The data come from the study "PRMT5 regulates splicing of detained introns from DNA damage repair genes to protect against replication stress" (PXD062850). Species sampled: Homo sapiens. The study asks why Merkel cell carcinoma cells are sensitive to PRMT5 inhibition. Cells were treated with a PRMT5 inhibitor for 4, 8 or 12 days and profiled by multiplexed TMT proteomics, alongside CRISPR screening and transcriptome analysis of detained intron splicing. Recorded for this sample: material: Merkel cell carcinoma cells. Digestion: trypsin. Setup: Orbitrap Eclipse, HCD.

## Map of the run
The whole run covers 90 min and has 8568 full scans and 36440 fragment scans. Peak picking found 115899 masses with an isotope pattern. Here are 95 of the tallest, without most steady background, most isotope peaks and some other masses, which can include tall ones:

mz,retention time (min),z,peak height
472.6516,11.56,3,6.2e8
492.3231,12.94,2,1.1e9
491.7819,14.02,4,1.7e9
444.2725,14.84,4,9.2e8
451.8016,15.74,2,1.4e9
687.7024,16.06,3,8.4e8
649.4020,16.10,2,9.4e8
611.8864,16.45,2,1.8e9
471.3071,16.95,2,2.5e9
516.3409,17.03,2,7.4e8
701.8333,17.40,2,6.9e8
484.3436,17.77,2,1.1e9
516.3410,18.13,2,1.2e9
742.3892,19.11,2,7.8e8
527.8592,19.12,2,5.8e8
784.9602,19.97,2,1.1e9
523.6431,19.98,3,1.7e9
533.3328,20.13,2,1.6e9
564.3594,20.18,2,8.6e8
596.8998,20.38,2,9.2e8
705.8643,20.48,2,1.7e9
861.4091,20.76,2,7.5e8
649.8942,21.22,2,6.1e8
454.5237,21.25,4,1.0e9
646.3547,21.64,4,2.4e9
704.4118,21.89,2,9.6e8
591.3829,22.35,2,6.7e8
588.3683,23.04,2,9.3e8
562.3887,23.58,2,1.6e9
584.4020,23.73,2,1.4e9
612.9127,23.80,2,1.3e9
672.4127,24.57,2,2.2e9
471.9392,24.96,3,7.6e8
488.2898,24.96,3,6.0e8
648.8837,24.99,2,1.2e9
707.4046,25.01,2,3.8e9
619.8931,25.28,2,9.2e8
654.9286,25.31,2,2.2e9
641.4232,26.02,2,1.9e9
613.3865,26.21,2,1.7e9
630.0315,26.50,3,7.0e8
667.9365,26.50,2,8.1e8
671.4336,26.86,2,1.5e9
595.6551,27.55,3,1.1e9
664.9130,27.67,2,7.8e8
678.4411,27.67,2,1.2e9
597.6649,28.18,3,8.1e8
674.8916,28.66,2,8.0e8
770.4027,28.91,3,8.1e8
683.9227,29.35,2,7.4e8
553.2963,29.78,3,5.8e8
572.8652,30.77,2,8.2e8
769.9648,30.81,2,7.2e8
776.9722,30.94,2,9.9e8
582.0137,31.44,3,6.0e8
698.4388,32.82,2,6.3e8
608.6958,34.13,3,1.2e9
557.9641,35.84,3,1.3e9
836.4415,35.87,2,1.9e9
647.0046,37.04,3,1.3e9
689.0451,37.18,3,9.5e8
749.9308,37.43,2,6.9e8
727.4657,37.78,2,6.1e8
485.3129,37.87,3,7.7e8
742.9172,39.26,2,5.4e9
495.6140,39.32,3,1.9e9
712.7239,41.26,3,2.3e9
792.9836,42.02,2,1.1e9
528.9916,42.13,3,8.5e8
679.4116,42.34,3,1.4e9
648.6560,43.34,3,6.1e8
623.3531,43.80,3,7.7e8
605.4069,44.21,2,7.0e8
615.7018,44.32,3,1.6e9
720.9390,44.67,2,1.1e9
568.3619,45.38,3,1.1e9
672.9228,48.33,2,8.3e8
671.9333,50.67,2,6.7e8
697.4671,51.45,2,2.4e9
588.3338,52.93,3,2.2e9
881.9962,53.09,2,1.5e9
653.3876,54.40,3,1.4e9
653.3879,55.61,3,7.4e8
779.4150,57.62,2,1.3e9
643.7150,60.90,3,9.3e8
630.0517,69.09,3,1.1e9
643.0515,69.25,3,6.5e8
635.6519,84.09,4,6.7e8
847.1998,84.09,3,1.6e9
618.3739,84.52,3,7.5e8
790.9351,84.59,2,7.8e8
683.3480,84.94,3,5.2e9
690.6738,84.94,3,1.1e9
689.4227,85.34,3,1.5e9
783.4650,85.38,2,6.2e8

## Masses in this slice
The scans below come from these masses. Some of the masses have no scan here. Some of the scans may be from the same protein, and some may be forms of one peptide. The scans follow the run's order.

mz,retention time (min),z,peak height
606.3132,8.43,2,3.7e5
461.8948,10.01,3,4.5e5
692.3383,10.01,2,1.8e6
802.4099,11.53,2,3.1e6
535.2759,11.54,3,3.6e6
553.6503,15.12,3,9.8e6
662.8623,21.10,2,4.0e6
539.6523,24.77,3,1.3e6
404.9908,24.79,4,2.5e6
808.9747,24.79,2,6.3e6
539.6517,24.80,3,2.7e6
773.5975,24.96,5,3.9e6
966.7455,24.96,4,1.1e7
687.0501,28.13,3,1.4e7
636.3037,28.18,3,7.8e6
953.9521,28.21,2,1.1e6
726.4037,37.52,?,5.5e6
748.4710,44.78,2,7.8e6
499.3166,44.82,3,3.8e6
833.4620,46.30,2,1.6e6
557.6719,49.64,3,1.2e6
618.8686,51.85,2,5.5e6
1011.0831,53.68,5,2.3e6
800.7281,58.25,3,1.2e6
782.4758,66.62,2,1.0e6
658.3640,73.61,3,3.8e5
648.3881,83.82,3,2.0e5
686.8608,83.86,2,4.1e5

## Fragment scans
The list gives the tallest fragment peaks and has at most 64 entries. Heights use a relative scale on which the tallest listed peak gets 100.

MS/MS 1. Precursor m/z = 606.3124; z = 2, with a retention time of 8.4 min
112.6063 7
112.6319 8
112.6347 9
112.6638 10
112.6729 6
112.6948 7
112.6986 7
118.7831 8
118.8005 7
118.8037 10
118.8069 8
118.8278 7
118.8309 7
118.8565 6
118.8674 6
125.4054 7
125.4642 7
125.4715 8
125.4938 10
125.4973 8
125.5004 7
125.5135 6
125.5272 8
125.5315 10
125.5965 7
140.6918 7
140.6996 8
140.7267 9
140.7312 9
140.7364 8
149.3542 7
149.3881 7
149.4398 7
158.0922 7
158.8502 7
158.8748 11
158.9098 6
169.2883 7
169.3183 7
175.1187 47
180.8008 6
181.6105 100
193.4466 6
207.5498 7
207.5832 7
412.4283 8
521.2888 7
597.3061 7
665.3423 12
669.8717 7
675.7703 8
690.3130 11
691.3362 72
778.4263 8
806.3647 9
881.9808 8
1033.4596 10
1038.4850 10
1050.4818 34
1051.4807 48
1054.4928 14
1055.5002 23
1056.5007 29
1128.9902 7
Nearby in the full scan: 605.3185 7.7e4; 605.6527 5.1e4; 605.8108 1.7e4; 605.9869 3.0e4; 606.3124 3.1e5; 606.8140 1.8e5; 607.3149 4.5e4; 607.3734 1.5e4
Suggested sequence: [+304.2071]-TDGSISGDR
ID confidence: 0.98
Peak assignments: 158.0922 (y1-17), 175.1187 (y1), 521.2888 (b2), 597.3061 (prec-18^2+), 665.3423 (b4), 691.3362 (y7), 778.4263 (b5), 806.3647 (y8)

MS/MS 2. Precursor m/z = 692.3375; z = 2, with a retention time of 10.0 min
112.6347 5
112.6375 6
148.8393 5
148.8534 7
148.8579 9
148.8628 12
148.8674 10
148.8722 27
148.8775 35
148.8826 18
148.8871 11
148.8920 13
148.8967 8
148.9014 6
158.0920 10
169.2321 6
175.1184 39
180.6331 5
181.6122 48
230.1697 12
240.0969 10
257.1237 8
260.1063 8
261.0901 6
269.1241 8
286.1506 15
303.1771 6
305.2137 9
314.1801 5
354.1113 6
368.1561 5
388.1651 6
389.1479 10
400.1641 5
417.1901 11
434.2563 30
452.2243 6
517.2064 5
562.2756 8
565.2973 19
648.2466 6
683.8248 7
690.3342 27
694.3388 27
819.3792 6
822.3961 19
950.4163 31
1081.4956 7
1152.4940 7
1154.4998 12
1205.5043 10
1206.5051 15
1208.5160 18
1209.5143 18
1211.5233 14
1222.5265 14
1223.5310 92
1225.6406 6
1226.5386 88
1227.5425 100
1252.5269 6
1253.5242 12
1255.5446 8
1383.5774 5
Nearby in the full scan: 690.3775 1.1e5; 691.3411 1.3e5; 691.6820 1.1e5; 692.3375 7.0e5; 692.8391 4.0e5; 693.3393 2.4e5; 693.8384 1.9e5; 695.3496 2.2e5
Suggested sequence: [+304.2071]-EMEQQMQR
ID confidence: 0.99
Peak assignments: 158.0920 (y1-17), 175.1184 (y1), 286.1506 (y2-17), 303.1771 (y2), 305.2137 (intact tag), 388.1651 (int. QQM), 389.1479 (int. MEQ), 417.1901 (y3-17), 434.2563 (b1), 517.2064 (int. MEQQ), 562.2756 (y4), 565.2973 (b2), 683.8248 (prec-17^2+), 690.3342 (y5), 694.3388 (b3), 819.3792 (y6), 822.3961 (b4), 950.4163 (y7), 1081.4956 (b6)

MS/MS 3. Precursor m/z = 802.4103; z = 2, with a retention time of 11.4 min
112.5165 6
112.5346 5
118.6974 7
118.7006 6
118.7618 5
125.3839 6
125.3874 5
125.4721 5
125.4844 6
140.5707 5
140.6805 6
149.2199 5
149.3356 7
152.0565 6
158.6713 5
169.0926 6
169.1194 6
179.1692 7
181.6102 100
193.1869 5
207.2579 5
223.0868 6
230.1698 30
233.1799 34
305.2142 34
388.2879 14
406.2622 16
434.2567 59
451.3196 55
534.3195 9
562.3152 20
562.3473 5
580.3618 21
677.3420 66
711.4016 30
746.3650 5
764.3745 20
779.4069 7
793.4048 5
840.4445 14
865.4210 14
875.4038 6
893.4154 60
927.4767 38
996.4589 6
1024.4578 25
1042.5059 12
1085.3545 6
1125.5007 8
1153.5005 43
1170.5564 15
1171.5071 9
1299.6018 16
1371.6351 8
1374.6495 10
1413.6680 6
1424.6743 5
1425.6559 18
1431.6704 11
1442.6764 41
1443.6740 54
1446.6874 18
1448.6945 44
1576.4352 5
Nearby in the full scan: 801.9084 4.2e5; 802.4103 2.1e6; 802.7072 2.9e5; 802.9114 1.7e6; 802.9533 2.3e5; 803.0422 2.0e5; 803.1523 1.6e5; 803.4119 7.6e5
Suggested sequence: [+304.2071]-EQDSEMEK[+304.2071]
ID confidence: 0.99
Peak assignments: 305.2142 (intact tag), 406.2622 (a1), 434.2567 (b1), 451.3196 (y1), 534.3195 (a2), 562.3152 (b2), 562.3473 (y2-18), 580.3618 (y2), 677.3420 (b3), 711.4016 (y3), 746.3650 (b4-18), 764.3745 (b4), 793.4048 (prec-18^2+), 840.4445 (y4), 865.4210 (a5), 875.4038 (b5-18), 893.4154 (b5), 927.4767 (y5), 996.4589 (a6), 1024.4578 (b6), 1042.5059 (y6), 1125.5007 (a7), 1153.5005 (b7), 1170.5564 (y7)

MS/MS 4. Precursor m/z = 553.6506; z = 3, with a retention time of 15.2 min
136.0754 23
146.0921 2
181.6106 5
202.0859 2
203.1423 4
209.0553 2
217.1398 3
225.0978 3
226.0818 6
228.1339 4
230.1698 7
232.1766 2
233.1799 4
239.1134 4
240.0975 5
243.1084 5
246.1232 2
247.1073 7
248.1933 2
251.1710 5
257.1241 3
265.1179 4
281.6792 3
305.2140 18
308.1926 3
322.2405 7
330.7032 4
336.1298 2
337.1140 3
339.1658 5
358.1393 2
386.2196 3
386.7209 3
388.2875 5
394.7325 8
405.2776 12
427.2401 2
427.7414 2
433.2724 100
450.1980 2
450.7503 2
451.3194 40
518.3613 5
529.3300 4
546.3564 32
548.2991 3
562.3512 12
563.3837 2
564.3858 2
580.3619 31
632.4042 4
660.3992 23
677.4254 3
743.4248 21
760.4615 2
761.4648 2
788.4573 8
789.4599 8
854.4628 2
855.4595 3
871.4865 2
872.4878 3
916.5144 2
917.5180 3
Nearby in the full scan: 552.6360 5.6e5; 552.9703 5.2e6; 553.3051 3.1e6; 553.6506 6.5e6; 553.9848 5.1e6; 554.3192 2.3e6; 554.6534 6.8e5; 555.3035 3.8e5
Suggested sequence: [+304.2071]-QLNQQYEK[+304.2071]
ID confidence: 0.99
Peak assignments: 136.0754 (Imm-Y), 228.1339 (int. LN), 243.1084 (int. NQ), 257.1241 (int. QQ), 281.6792 (y2-18^2+), 305.2140 (intact tag), 405.2776 (a1), 427.2401 (y4-18^2+), 433.2724 (b1), 451.3194 (y1), 518.3613 (a2), 529.3300 (b2-17), 546.3564 (b2), 562.3512 (y2-18), 580.3619 (y2), 632.4042 (a3), 660.3992 (b3), 743.4248 (y3), 760.4615 (a4), 788.4573 (b4), 854.4628 (y4-17), 871.4865 (y4), 916.5144 (b5)

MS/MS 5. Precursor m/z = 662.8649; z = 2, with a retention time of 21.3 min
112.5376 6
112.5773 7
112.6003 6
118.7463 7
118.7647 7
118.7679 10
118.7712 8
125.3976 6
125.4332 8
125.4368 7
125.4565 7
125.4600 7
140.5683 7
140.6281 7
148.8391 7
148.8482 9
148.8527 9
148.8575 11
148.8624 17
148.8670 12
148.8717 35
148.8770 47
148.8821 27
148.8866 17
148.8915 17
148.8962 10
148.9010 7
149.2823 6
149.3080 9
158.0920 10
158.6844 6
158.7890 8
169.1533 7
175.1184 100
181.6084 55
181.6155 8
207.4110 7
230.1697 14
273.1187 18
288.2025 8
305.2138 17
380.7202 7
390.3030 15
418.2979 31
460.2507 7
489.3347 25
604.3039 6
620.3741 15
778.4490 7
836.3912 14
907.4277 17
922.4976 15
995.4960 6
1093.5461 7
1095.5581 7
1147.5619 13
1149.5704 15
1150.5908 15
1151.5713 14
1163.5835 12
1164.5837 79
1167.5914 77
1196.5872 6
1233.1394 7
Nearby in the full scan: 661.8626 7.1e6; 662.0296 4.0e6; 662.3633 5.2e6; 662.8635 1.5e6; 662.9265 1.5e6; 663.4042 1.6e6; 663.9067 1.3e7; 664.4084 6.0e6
Suggested sequence: [+304.2071]-LAMTGSGIDR
ID confidence: 0.99
Peak assignments: 158.0920 (y1-17), 175.1184 (y1), 273.1187 (y2-17), 305.2138 (intact tag), 390.3030 (a1), 418.2979 (b1), 460.2507 (y4), 489.3347 (b2), 604.3039 (y6), 620.3741 (b3), 778.4490 (b5), 836.3912 (y8), 907.4277 (y9), 922.4976 (b7)

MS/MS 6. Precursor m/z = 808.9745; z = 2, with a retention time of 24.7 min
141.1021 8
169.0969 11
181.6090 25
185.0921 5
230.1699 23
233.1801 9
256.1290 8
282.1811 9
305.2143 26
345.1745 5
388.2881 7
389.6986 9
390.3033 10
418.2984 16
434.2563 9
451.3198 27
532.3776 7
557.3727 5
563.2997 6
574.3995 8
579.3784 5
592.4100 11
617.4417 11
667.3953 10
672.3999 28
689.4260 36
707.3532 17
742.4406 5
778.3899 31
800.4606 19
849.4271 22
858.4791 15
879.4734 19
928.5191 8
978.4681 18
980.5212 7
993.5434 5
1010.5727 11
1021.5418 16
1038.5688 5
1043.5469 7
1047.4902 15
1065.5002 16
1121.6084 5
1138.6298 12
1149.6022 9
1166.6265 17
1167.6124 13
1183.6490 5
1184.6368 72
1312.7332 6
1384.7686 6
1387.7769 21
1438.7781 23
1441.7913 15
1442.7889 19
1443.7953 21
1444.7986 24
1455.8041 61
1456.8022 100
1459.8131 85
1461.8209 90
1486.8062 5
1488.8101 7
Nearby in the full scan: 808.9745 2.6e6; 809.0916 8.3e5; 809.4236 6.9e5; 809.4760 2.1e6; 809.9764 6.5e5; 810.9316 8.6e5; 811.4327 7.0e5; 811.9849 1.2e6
Suggested sequence: [+304.2071]-IRDWYQK[+304.2071]
ID confidence: 0.99
Peak assignments: 305.2143 (intact tag), 390.3033 (a1), 418.2984 (b1), 451.3198 (y1), 557.3727 (b2-17), 574.3995 (b2), 579.3784 (y2), 672.3999 (b3-17), 689.4260 (b3), 742.4406 (y3), 800.4606 (prec-17^2+), 858.4791 (b4-17), 928.5191 (y4), 1010.5727 (a5), 1021.5418 (b5-17), 1038.5688 (b5), 1043.5469 (y5), 1138.6298 (a6), 1149.6022 (b6-17), 1166.6265 (b6)

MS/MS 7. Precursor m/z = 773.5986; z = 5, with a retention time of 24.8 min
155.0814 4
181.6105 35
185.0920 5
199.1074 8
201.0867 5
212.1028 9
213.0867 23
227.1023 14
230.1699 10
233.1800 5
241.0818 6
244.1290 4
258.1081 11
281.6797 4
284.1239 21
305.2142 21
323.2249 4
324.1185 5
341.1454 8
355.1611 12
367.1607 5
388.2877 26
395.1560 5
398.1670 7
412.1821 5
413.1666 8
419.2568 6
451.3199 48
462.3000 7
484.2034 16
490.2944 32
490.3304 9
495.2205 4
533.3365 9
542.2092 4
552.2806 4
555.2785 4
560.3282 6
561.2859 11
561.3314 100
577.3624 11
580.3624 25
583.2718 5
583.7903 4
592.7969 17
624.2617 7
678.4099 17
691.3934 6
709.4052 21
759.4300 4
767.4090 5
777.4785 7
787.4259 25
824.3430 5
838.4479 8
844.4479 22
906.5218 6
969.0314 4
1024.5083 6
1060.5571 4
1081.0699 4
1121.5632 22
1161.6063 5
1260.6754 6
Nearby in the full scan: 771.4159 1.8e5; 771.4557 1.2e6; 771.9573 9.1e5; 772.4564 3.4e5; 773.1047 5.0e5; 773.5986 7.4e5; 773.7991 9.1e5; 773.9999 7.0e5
Suggested sequence: [+304.2071]-GGAAPEGPNEAEVTSGK[+304.2071]PEQEVPDAEEEK[+304.2071]
ID confidence: 0.90
Peak assignments: 155.0814 (int. GP), 185.0920 (int. PD-28), 199.1074 (int. PE-28), 201.0867 (int. EA), 212.1028 (int. PN), 213.0867 (int. PD), 227.1023 (int. PE), 258.1081 (int. EQ), 281.6797 (y2-18^2+), 284.1239 (int. PEG), 305.2142 (intact tag), 341.1454 (int. PNE), 355.1611 (int. PEQ), 398.1670 (int. EGPN), 412.1821 (int. PNEA), 413.1666 (int. PDAE), 419.2568 (b2), 451.3199 (y1), 462.3000 (a3), 484.2034 (int. PEQE), 490.2944 (b3), 490.3304 (int. GK[+304.2071]), 495.2205 (int. PEGPN), 533.3365 (a4), 542.2092 (int. PDAEE), 552.2806 (y7-18^2+), 561.2859 (y7^2+), 561.3314 (b4), 577.3624 (int. SGK[+304.2071]), 580.3624 (y2), 583.2718 (int. PEQEV), 624.2617 (int. PEGPNE), 678.4099 (int. TSGK[+304.2071]), 691.3934 (y3-18), 709.4052 (y3), 759.4300 (a6), 787.4259 (b6), 838.4479 (y4), 844.4479 (b7), 1024.5083 (y6), 1081.0699 (b17^2+), 1121.5632 (y7)

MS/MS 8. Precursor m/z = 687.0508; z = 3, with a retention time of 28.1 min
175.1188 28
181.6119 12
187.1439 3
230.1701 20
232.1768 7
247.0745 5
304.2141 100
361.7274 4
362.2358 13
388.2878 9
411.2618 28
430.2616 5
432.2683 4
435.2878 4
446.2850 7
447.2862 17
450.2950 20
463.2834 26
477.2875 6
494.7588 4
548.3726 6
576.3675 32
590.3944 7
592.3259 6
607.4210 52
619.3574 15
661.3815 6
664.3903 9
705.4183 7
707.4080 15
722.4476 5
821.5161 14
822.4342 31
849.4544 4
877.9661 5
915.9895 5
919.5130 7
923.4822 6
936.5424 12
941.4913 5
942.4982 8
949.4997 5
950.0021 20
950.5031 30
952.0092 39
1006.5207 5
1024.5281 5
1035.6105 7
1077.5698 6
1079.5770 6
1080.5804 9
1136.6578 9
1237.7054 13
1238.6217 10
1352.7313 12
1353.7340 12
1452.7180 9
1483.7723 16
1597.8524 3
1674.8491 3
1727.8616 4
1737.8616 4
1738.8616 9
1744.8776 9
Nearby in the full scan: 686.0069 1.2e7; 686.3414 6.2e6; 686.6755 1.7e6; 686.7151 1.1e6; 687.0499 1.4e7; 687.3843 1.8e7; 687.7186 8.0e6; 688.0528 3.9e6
Suggested sequence: [+304.2071]-GTIMDTTVDVDK[+304.2071]R
ID confidence: 0.99
Peak assignments: 175.1188 (y1), 247.0745 (int. MD), 304.2141 (y2^2+), 361.7274 (y3^2+), 362.2358 (b1), 411.2618 (y4^2+), 435.2878 (a2), 463.2834 (b2), 548.3726 (a3), 576.3675 (b3), 590.3944 (y2-17), 607.4210 (y2), 619.3574 (y8^2+), 705.4183 (y3-17), 707.4080 (b4), 722.4476 (y3), 821.5161 (y4), 822.4342 (b5), 849.4544 (y12^2+), 919.5130 (y5-17), 923.4822 (b6), 936.5424 (y5), 1006.5207 (b7-18), 1024.5281 (b7), 1035.6105 (y6), 1136.6578 (y7), 1237.7054 (y8), 1238.6217 (b9), 1352.7313 (y9), 1353.7340 (y9 iso1), 1452.7180 (b11), 1483.7723 (y10)

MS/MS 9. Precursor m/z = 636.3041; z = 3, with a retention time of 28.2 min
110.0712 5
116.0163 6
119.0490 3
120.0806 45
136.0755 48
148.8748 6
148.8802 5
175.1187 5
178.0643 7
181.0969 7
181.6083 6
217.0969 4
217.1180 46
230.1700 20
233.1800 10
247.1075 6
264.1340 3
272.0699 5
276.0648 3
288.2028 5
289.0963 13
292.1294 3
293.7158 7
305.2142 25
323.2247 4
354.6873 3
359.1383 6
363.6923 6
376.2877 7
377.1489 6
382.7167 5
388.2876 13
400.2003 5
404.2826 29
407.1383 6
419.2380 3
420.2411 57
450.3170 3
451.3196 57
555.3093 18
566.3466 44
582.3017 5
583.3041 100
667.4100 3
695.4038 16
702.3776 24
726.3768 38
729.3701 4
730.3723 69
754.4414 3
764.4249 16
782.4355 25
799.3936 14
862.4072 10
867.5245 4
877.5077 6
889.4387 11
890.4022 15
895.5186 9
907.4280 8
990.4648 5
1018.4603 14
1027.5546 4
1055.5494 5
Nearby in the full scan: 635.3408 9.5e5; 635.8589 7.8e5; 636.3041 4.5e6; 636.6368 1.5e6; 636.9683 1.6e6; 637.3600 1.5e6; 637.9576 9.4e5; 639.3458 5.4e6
Suggested sequence: [+304.2071]-DYFC[+57.0215]QYC[+57.0215]DK[+304.2071]
ID confidence: 0.99
Peak assignments: 120.0806 (Imm-F), 136.0755 (Imm-Y), 264.1340 (int. QY-28), 276.0648 (int. C[+57.0215]D), 289.0963 (int. C[+57.0215]Q), 292.1294 (int. QY), 305.2142 (intact tag), 354.6873 (y3-18^2+), 363.6923 (y3^2+), 420.2411 (b1), 451.3196 (y1), 555.3093 (a2), 566.3466 (y2), 583.3041 (b2), 702.3776 (a3), 726.3768 (y3), 730.3723 (b3), 862.4072 (a4), 889.4387 (y4), 890.4022 (b4), 990.4648 (a5), 1018.4603 (b5)

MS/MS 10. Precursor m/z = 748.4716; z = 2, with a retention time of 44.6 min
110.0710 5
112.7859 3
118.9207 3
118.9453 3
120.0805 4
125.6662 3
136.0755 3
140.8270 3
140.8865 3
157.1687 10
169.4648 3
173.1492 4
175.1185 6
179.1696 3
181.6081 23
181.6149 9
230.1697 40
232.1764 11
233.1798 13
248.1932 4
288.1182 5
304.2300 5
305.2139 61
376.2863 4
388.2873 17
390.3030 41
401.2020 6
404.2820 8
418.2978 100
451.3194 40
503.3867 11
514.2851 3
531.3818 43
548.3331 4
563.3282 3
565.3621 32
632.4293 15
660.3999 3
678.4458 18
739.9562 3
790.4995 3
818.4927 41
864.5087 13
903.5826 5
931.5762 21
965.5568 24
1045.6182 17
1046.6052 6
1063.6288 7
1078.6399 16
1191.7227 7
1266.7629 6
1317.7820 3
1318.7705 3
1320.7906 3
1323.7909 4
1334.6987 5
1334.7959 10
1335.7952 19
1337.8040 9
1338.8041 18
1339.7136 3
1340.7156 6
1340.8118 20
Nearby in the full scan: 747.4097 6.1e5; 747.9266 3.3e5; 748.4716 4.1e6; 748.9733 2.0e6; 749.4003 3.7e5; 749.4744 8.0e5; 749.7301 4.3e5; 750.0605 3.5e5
Suggested sequence: [+304.2071]-LITDALNK[+304.2071]
ID confidence: 0.98
Peak assignments: 288.1182 (int. TDA), 305.2139 (intact tag), 390.3030 (a1), 401.2020 (int. ITDA), 418.2978 (b1), 451.3194 (y1), 503.3867 (a2), 531.3818 (b2), 548.3331 (y2-17), 565.3621 (y2), 632.4293 (b3), 678.4458 (y3), 739.9562 (prec-17^2+), 790.4995 (a5), 818.4927 (b5), 864.5087 (y5), 903.5826 (a6), 931.5762 (b6), 965.5568 (y6), 1045.6182 (b7), 1078.6399 (y7)

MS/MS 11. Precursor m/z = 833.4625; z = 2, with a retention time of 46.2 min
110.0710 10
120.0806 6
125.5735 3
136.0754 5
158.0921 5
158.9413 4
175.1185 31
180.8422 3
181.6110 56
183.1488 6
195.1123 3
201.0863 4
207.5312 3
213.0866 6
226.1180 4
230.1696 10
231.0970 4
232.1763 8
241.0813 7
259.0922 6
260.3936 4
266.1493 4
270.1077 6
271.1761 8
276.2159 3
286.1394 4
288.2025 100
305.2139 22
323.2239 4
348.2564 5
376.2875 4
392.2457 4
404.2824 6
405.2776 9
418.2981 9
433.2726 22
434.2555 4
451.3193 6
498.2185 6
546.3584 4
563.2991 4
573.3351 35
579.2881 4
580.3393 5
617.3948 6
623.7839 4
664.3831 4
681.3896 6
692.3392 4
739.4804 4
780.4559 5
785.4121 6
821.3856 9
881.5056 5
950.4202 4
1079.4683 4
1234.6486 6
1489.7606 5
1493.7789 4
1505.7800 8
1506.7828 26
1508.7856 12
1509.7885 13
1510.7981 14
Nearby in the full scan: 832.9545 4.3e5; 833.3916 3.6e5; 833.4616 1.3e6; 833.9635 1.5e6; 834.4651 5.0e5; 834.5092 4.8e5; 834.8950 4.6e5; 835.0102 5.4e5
Suggested sequence: [+304.2071]-QFTVTPDGIDLR
ID confidence: 0.99
Peak assignments: 120.0806 (Imm-F), 158.0921 (y1-17), 175.1185 (y1), 270.1077 (int. PDG), 271.1761 (y2-17), 286.1394 (int. DGI), 288.2025 (y2), 305.2139 (intact tag), 405.2776 (a1), 433.2726 (b1), 498.2185 (int. PDGID), 573.3351 (y5), 580.3393 (b2), 681.3896 (b3), 780.4559 (b4), 785.4121 (y7), 881.5056 (b5)

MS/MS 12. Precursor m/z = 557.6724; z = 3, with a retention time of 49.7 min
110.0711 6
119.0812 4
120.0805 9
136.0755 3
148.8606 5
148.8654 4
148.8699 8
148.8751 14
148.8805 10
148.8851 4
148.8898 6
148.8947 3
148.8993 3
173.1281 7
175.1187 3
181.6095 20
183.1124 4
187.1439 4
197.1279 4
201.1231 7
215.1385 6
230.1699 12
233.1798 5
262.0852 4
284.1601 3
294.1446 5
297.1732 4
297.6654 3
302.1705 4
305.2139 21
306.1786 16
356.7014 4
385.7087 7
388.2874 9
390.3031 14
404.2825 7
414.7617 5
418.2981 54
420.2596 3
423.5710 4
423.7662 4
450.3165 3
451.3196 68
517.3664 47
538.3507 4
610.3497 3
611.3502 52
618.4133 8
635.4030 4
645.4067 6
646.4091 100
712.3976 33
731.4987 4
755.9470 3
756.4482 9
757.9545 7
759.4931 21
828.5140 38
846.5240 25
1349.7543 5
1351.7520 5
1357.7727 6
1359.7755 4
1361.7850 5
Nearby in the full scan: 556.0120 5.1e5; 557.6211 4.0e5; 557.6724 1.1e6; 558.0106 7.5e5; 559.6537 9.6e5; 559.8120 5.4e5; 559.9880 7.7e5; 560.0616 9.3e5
Suggested sequence: [+304.2071]-IVEISLTC[+57.0215]K[+304.2071]
ID confidence: 0.99
Peak assignments: 173.1281 (int. IS-28), 183.1124 (int. IS-18), 187.1439 (int. LT-28), 197.1279 (int. LT-18), 201.1231 (int. IS), 215.1385 (int. LT), 262.0852 (int. TC[+57.0215]), 284.1601 (int. SLT-18), 297.6654 (y2-17^2+), 302.1705 (int. SLT), 305.2139 (intact tag), 306.1786 (y2^2+), 356.7014 (y3^2+), 390.3031 (a1), 418.2981 (b1), 451.3196 (y1), 517.3664 (b2), 611.3502 (y2), 618.4133 (a3), 646.4091 (b3), 712.3976 (y3), 731.4987 (a4), 759.4931 (b4), 828.5140 (b5-18), 846.5240 (b5)

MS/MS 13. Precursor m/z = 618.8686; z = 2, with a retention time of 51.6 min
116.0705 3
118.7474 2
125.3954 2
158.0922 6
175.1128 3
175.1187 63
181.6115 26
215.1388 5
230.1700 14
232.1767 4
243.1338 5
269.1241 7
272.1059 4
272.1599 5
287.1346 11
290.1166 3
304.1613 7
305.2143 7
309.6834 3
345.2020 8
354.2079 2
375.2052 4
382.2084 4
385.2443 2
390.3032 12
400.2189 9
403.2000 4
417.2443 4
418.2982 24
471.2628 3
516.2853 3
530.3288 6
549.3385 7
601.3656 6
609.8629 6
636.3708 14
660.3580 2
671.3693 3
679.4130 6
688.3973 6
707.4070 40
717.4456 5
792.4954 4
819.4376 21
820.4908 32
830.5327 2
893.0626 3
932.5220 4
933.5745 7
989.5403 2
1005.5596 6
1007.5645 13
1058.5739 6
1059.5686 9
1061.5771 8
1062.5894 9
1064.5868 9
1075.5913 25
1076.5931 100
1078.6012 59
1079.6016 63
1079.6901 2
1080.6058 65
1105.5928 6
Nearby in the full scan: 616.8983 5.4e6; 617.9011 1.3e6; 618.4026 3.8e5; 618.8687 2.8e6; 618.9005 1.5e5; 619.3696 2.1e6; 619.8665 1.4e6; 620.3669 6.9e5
Suggested sequence: [+304.2071]-IMSALLER
ID confidence: 0.99
Peak assignments: 158.0922 (y1-17), 175.1187 (y1), 272.1059 (int. MSA-18), 272.1599 (int. SAL), 287.1346 (y2-17), 290.1166 (int. MSA), 304.1613 (y2), 305.2143 (intact tag), 385.2443 (int. SALL), 390.3032 (a1), 400.2189 (y3-17), 403.2000 (int. MSAL), 417.2443 (y3), 418.2982 (b1), 530.3288 (y4), 549.3385 (b2), 601.3656 (y5), 609.8629 (prec-18^2+), 636.3708 (b3), 671.3693 (y6-17), 679.4130 (a4), 688.3973 (y6), 707.4070 (b4), 792.4954 (a5), 819.4376 (y7), 820.4908 (b5), 933.5745 (b6)

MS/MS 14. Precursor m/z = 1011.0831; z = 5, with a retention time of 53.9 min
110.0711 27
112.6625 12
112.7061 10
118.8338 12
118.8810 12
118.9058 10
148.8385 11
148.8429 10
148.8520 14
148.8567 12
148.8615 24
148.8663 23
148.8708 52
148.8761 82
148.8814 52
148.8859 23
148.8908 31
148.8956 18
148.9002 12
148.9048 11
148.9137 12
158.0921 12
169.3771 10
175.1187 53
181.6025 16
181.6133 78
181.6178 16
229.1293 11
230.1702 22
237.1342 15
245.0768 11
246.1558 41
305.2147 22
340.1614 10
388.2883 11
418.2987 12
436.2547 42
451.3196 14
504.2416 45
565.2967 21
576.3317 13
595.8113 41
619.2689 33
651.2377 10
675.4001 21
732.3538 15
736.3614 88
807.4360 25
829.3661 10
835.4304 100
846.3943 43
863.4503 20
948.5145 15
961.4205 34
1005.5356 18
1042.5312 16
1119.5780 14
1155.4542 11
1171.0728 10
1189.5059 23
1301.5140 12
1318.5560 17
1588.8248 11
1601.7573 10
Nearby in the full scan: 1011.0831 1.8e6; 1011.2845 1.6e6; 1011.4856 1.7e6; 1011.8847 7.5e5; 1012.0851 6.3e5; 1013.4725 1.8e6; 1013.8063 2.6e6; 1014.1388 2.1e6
Suggested sequence: [+304.2071]-MENGVLGNALEGVHVEEEEGEK[+304.2071]TEDESLVENNDNIDEEAR at M+1
ID confidence: 0.90
Peak assignments: 110.0711 (Imm-H), 158.0921 (y1-17), 175.1187 (y1), 229.1293 (y2-17), 237.1342 (int. VH), 245.0768 (int. ED), 246.1558 (y2), 305.2147 (intact tag), 436.2547 (b1), 504.2416 (y4), 565.2967 (b2), 619.2689 (y5), 732.3538 (y6), 736.3614 (b4), 807.4360 (a5), 829.3661 (y7-17), 835.4304 (b5), 846.3943 (y7), 863.4503 (b14^2+), 948.5145 (b6), 961.4205 (y8), 1005.5356 (b7), 1119.5780 (b8), 1171.0728 (b19^2+), 1189.5059 (y10), 1301.5140 (y11-17), 1318.5560 (y11), 1588.8248 (b13)

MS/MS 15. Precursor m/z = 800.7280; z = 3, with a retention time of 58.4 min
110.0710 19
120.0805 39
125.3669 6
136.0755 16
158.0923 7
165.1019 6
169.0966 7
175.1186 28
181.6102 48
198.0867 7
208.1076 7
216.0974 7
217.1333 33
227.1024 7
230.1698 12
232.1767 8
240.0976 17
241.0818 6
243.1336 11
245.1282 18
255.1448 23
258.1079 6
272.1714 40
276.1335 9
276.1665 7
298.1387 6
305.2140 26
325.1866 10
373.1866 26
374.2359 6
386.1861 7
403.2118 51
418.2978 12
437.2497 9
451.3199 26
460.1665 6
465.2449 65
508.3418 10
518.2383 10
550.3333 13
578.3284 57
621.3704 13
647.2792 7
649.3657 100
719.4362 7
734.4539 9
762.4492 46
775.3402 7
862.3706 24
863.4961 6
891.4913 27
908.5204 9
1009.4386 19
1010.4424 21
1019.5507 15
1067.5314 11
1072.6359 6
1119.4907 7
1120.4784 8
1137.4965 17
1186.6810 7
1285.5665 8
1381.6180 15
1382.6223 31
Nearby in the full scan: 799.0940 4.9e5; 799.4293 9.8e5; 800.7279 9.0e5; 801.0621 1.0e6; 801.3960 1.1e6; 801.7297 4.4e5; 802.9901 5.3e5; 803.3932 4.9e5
Suggested sequence: [+304.2071]-C[+57.0215]LALEQPFQFSQEDMPR
ID confidence: 0.99
Peak assignments: 120.0805 (Imm-F), 158.0923 (y1-17), 175.1186 (y1), 198.0867 (int. SQ-18), 216.0974 (int. SQ), 217.1333 (int. PF-28), 240.0976 (int. EQ-18), 243.1336 (int. LE), 245.1282 (int. PF), 255.1448 (y2-17), 258.1079 (int. EQ), 272.1714 (y2), 276.1335 (int. FQ), 305.2140 (intact tag), 373.1866 (int. QPF), 386.1861 (y3-17), 403.2118 (y3), 437.2497 (a1), 460.1665 (int. SQED), 465.2449 (b1), 518.2383 (y4), 550.3333 (a2), 578.3284 (b2), 621.3704 (a3), 647.2792 (y5), 649.3657 (b3), 734.4539 (a4), 762.4492 (b4), 775.3402 (y6), 862.3706 (y7), 863.4961 (a5), 891.4913 (b5), 1009.4386 (y8), 1010.4424 (y8 iso1), 1019.5507 (b6), 1119.4907 (y9-18), 1120.4784 (y9-17), 1137.4965 (y9), 1381.6180 (y11)

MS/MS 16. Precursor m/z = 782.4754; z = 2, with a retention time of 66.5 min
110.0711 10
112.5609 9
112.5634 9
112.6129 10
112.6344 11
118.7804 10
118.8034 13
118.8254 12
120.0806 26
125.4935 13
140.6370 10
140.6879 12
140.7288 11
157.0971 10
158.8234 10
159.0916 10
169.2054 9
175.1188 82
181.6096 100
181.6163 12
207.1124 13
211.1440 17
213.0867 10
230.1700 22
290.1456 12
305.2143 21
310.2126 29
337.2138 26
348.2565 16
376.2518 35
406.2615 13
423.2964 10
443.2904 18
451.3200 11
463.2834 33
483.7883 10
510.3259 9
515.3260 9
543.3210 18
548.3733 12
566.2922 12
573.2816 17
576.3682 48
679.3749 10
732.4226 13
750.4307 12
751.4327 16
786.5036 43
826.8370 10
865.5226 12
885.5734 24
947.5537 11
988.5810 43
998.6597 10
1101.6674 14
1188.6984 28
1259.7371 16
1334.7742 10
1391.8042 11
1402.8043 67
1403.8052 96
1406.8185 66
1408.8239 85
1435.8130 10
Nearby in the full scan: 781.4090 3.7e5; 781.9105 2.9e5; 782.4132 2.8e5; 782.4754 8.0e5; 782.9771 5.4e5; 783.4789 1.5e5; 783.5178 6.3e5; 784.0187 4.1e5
Suggested sequence: [+304.2071]-ASLPLVLYIDR
ID confidence: 0.99
Peak assignments: 175.1188 (y1), 290.1456 (y2), 305.2143 (intact tag), 310.2126 (int. PLV), 348.2565 (a1), 376.2518 (b1), 423.2964 (int. LPLV), 463.2834 (b2), 548.3733 (a3), 566.2922 (y4), 576.3682 (b3), 679.3749 (y5), 786.5036 (b5), 885.5734 (b6), 988.5810 (y8), 998.6597 (b7), 1101.6674 (y9), 1188.6984 (y10)

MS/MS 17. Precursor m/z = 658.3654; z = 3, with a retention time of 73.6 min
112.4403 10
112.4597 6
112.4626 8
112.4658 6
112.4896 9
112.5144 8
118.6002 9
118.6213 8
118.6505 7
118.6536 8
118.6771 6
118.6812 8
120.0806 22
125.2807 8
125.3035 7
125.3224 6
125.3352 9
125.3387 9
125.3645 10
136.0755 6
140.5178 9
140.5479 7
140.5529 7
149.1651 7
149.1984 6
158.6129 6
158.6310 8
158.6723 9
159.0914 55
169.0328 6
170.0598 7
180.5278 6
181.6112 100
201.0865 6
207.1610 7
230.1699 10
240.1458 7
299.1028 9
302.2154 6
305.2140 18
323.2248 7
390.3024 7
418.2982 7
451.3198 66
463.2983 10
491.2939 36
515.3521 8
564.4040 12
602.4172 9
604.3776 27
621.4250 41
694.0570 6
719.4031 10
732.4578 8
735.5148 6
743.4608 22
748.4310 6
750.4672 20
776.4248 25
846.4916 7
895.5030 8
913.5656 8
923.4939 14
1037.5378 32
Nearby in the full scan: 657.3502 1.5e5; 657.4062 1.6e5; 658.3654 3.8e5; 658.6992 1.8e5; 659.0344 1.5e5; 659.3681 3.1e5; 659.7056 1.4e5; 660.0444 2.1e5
Suggested sequence: [+304.2071]-WLN[+0.9840]GFNWEGLK[+304.2071]
ID confidence: 0.99
Peak assignments: 120.0806 (Imm-F), 159.0914 (Imm-W), 305.2140 (intact tag), 451.3198 (y1), 463.2983 (a1), 491.2939 (b1), 564.4040 (y2), 604.3776 (b2), 621.4250 (y3), 719.4031 (b3), 732.4578 (y4-18), 748.4310 (a4), 750.4672 (y4), 776.4248 (b4), 895.5030 (a5), 923.4939 (b5), 1037.5378 (b6)

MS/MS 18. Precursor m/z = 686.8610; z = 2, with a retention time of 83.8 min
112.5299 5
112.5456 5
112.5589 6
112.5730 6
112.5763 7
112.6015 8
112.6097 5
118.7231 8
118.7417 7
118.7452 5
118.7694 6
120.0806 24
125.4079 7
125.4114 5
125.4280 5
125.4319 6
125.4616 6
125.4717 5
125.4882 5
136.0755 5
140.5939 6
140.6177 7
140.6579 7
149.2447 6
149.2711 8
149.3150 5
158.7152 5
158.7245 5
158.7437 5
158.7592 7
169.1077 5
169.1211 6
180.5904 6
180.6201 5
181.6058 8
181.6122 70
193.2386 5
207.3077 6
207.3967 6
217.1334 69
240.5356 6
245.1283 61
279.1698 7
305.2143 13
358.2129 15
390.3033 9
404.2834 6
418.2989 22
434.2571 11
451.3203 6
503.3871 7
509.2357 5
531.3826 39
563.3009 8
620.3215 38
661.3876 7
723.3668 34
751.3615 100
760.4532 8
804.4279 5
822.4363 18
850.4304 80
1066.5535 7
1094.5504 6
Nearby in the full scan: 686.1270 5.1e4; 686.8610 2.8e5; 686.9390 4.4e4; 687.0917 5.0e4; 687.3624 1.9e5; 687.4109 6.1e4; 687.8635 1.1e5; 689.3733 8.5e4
Suggested sequence: [+304.2071]-EEGMVPFIF
ID confidence: 0.98
Peak assignments: 120.0806 (Imm-F), 279.1698 (y2), 305.2143 (intact tag), 358.2129 (int. PFI), 434.2571 (b1), 563.3009 (b2), 620.3215 (b3), 723.3668 (a4), 751.3615 (b4), 822.4363 (a5), 850.4304 (b5), 1066.5535 (a7), 1094.5504 (b7)

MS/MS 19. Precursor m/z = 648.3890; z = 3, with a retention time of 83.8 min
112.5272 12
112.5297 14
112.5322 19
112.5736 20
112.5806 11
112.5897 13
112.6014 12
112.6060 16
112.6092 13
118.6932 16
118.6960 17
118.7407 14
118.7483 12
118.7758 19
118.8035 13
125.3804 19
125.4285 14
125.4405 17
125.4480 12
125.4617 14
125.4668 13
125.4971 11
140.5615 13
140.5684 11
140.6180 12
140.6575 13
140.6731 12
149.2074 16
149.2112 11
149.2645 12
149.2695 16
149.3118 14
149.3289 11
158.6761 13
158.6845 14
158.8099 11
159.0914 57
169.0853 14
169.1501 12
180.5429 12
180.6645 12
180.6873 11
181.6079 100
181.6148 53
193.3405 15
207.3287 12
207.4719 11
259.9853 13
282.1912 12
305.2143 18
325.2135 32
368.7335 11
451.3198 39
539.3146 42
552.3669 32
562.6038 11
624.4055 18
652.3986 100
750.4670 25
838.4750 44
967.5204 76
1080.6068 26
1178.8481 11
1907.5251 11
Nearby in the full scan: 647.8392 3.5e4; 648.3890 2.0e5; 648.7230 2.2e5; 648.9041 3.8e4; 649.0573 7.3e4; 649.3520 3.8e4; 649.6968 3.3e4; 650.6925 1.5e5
Suggested sequence: [+304.2071]-SFIWELITPTK[+304.2071]
ID confidence: 0.99
Peak assignments: 159.0914 (Imm-W), 305.2143 (intact tag), 325.2135 (y3^2+), 451.3198 (y1), 539.3146 (b2), 552.3669 (y2), 624.4055 (a3), 652.3986 (b3), 750.4670 (y4), 838.4750 (b4), 967.5204 (b5), 1080.6068 (b6)

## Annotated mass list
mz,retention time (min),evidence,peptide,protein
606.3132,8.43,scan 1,[+304.2071]-TDGSISGDR,FXR2
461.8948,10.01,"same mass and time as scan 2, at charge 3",[+304.2071]-EMEQQMQR,CPT1A
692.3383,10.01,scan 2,[+304.2071]-EMEQQMQR,CPT1A
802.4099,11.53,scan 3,[+304.2071]-EQDSEMEK[+304.2071],NASP
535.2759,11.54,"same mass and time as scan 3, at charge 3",[+304.2071]-EQDSEMEK[+304.2071],NASP
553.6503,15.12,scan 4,[+304.2071]-QLNQQYEK[+304.2071],ORC2
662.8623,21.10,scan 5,[+304.2071]-LAMTGSGIDR,CPT1A
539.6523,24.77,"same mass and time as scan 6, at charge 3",[+304.2071]-IRDWYQK[+304.2071],KRT19 (or a close relative)
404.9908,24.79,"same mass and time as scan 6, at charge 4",[+304.2071]-IRDWYQK[+304.2071],KRT19 (or a close relative)
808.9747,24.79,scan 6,[+304.2071]-IRDWYQK[+304.2071],KRT19 (or a close relative)
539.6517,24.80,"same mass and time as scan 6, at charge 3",[+304.2071]-IRDWYQK[+304.2071],KRT19 (or a close relative)
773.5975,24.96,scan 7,[+304.2071]-GGAAPEGPNEAEVTSGK[+304.2071]PEQEVPDAEEEK[+304.2071],NASP
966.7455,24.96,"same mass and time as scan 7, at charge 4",[+304.2071]-GGAAPEGPNEAEVTSGK[+304.2071]PEQEVPDAEEEK[+304.2071],NASP
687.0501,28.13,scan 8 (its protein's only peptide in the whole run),[+304.2071]-GTIMDTTVDVDK[+304.2071]R,DHRS7B (rests on one peptide)
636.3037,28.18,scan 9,[+304.2071]-DYFC[+57.0215]QYC[+57.0215]DK[+304.2071],PRDM10
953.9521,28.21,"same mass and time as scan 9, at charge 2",[+304.2071]-DYFC[+57.0215]QYC[+57.0215]DK[+304.2071],PRDM10
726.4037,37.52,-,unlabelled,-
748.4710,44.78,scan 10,[+304.2071]-LITDALNK[+304.2071],PRKG2
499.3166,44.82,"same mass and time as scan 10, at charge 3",[+304.2071]-LITDALNK[+304.2071],PRKG2
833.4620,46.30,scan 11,[+304.2071]-QFTVTPDGIDLR,CPT1A
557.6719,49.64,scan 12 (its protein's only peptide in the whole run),[+304.2071]-IVEISLTC[+57.0215]K[+304.2071],SSR4 (rests on one peptide)
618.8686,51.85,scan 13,[+304.2071]-IMSALLER,TMEM68
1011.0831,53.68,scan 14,[+304.2071]-MENGVLGNALEGVHVEEEEGEK[+304.2071]TEDESLVENNDNIDEEAR at M+1,NASP
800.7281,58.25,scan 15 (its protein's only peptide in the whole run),[+304.2071]-C[+57.0215]LALEQPFQFSQEDMPR,SENP5 (rests on one peptide)
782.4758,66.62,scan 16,[+304.2071]-ASLPLVLYIDR,PRDM10
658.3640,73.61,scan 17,[+304.2071]-WLN[+0.9840]GFNWEGLK[+304.2071],PRKG2
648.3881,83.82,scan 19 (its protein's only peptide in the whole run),[+304.2071]-SFIWELITPTK[+304.2071],CHD6 (rests on one peptide)
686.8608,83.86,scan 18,[+304.2071]-EEGMVPFIF,FXR2

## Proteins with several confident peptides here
- Scans 1 and 18: 2 peptides of RNA-binding protein FXR2 (FXR2, P51116). These scans cover residues 339-347 and 598-606 of its 673 residues.
- Scans 2, 5 and 11: 3 peptides of Carnitine O-palmitoyltransferase 1, liver isoform (CPT1A, P50416). These scans cover residues 11-22, 358-365 and 646-655 of its 773 residues.
- Scans 3, 7 and 14: 3 peptides of Nuclear autoantigenic sperm protein (NASP, P49321). These scans cover residues 101-140, 173-180 and 215-243 of its 788 residues.
- Scans 9 and 16: 2 peptides of PR domain zinc finger protein 10 (PRDM10, Q9NQV6). These scans cover residues 206-216 and 771-779 of its 1147 residues.
- Scans 10 and 17: 2 peptides of cGMP-dependent protein kinase 2 (PRKG2, Q13237). These scans cover residues 158-165 and 710-720 of its 762 residues.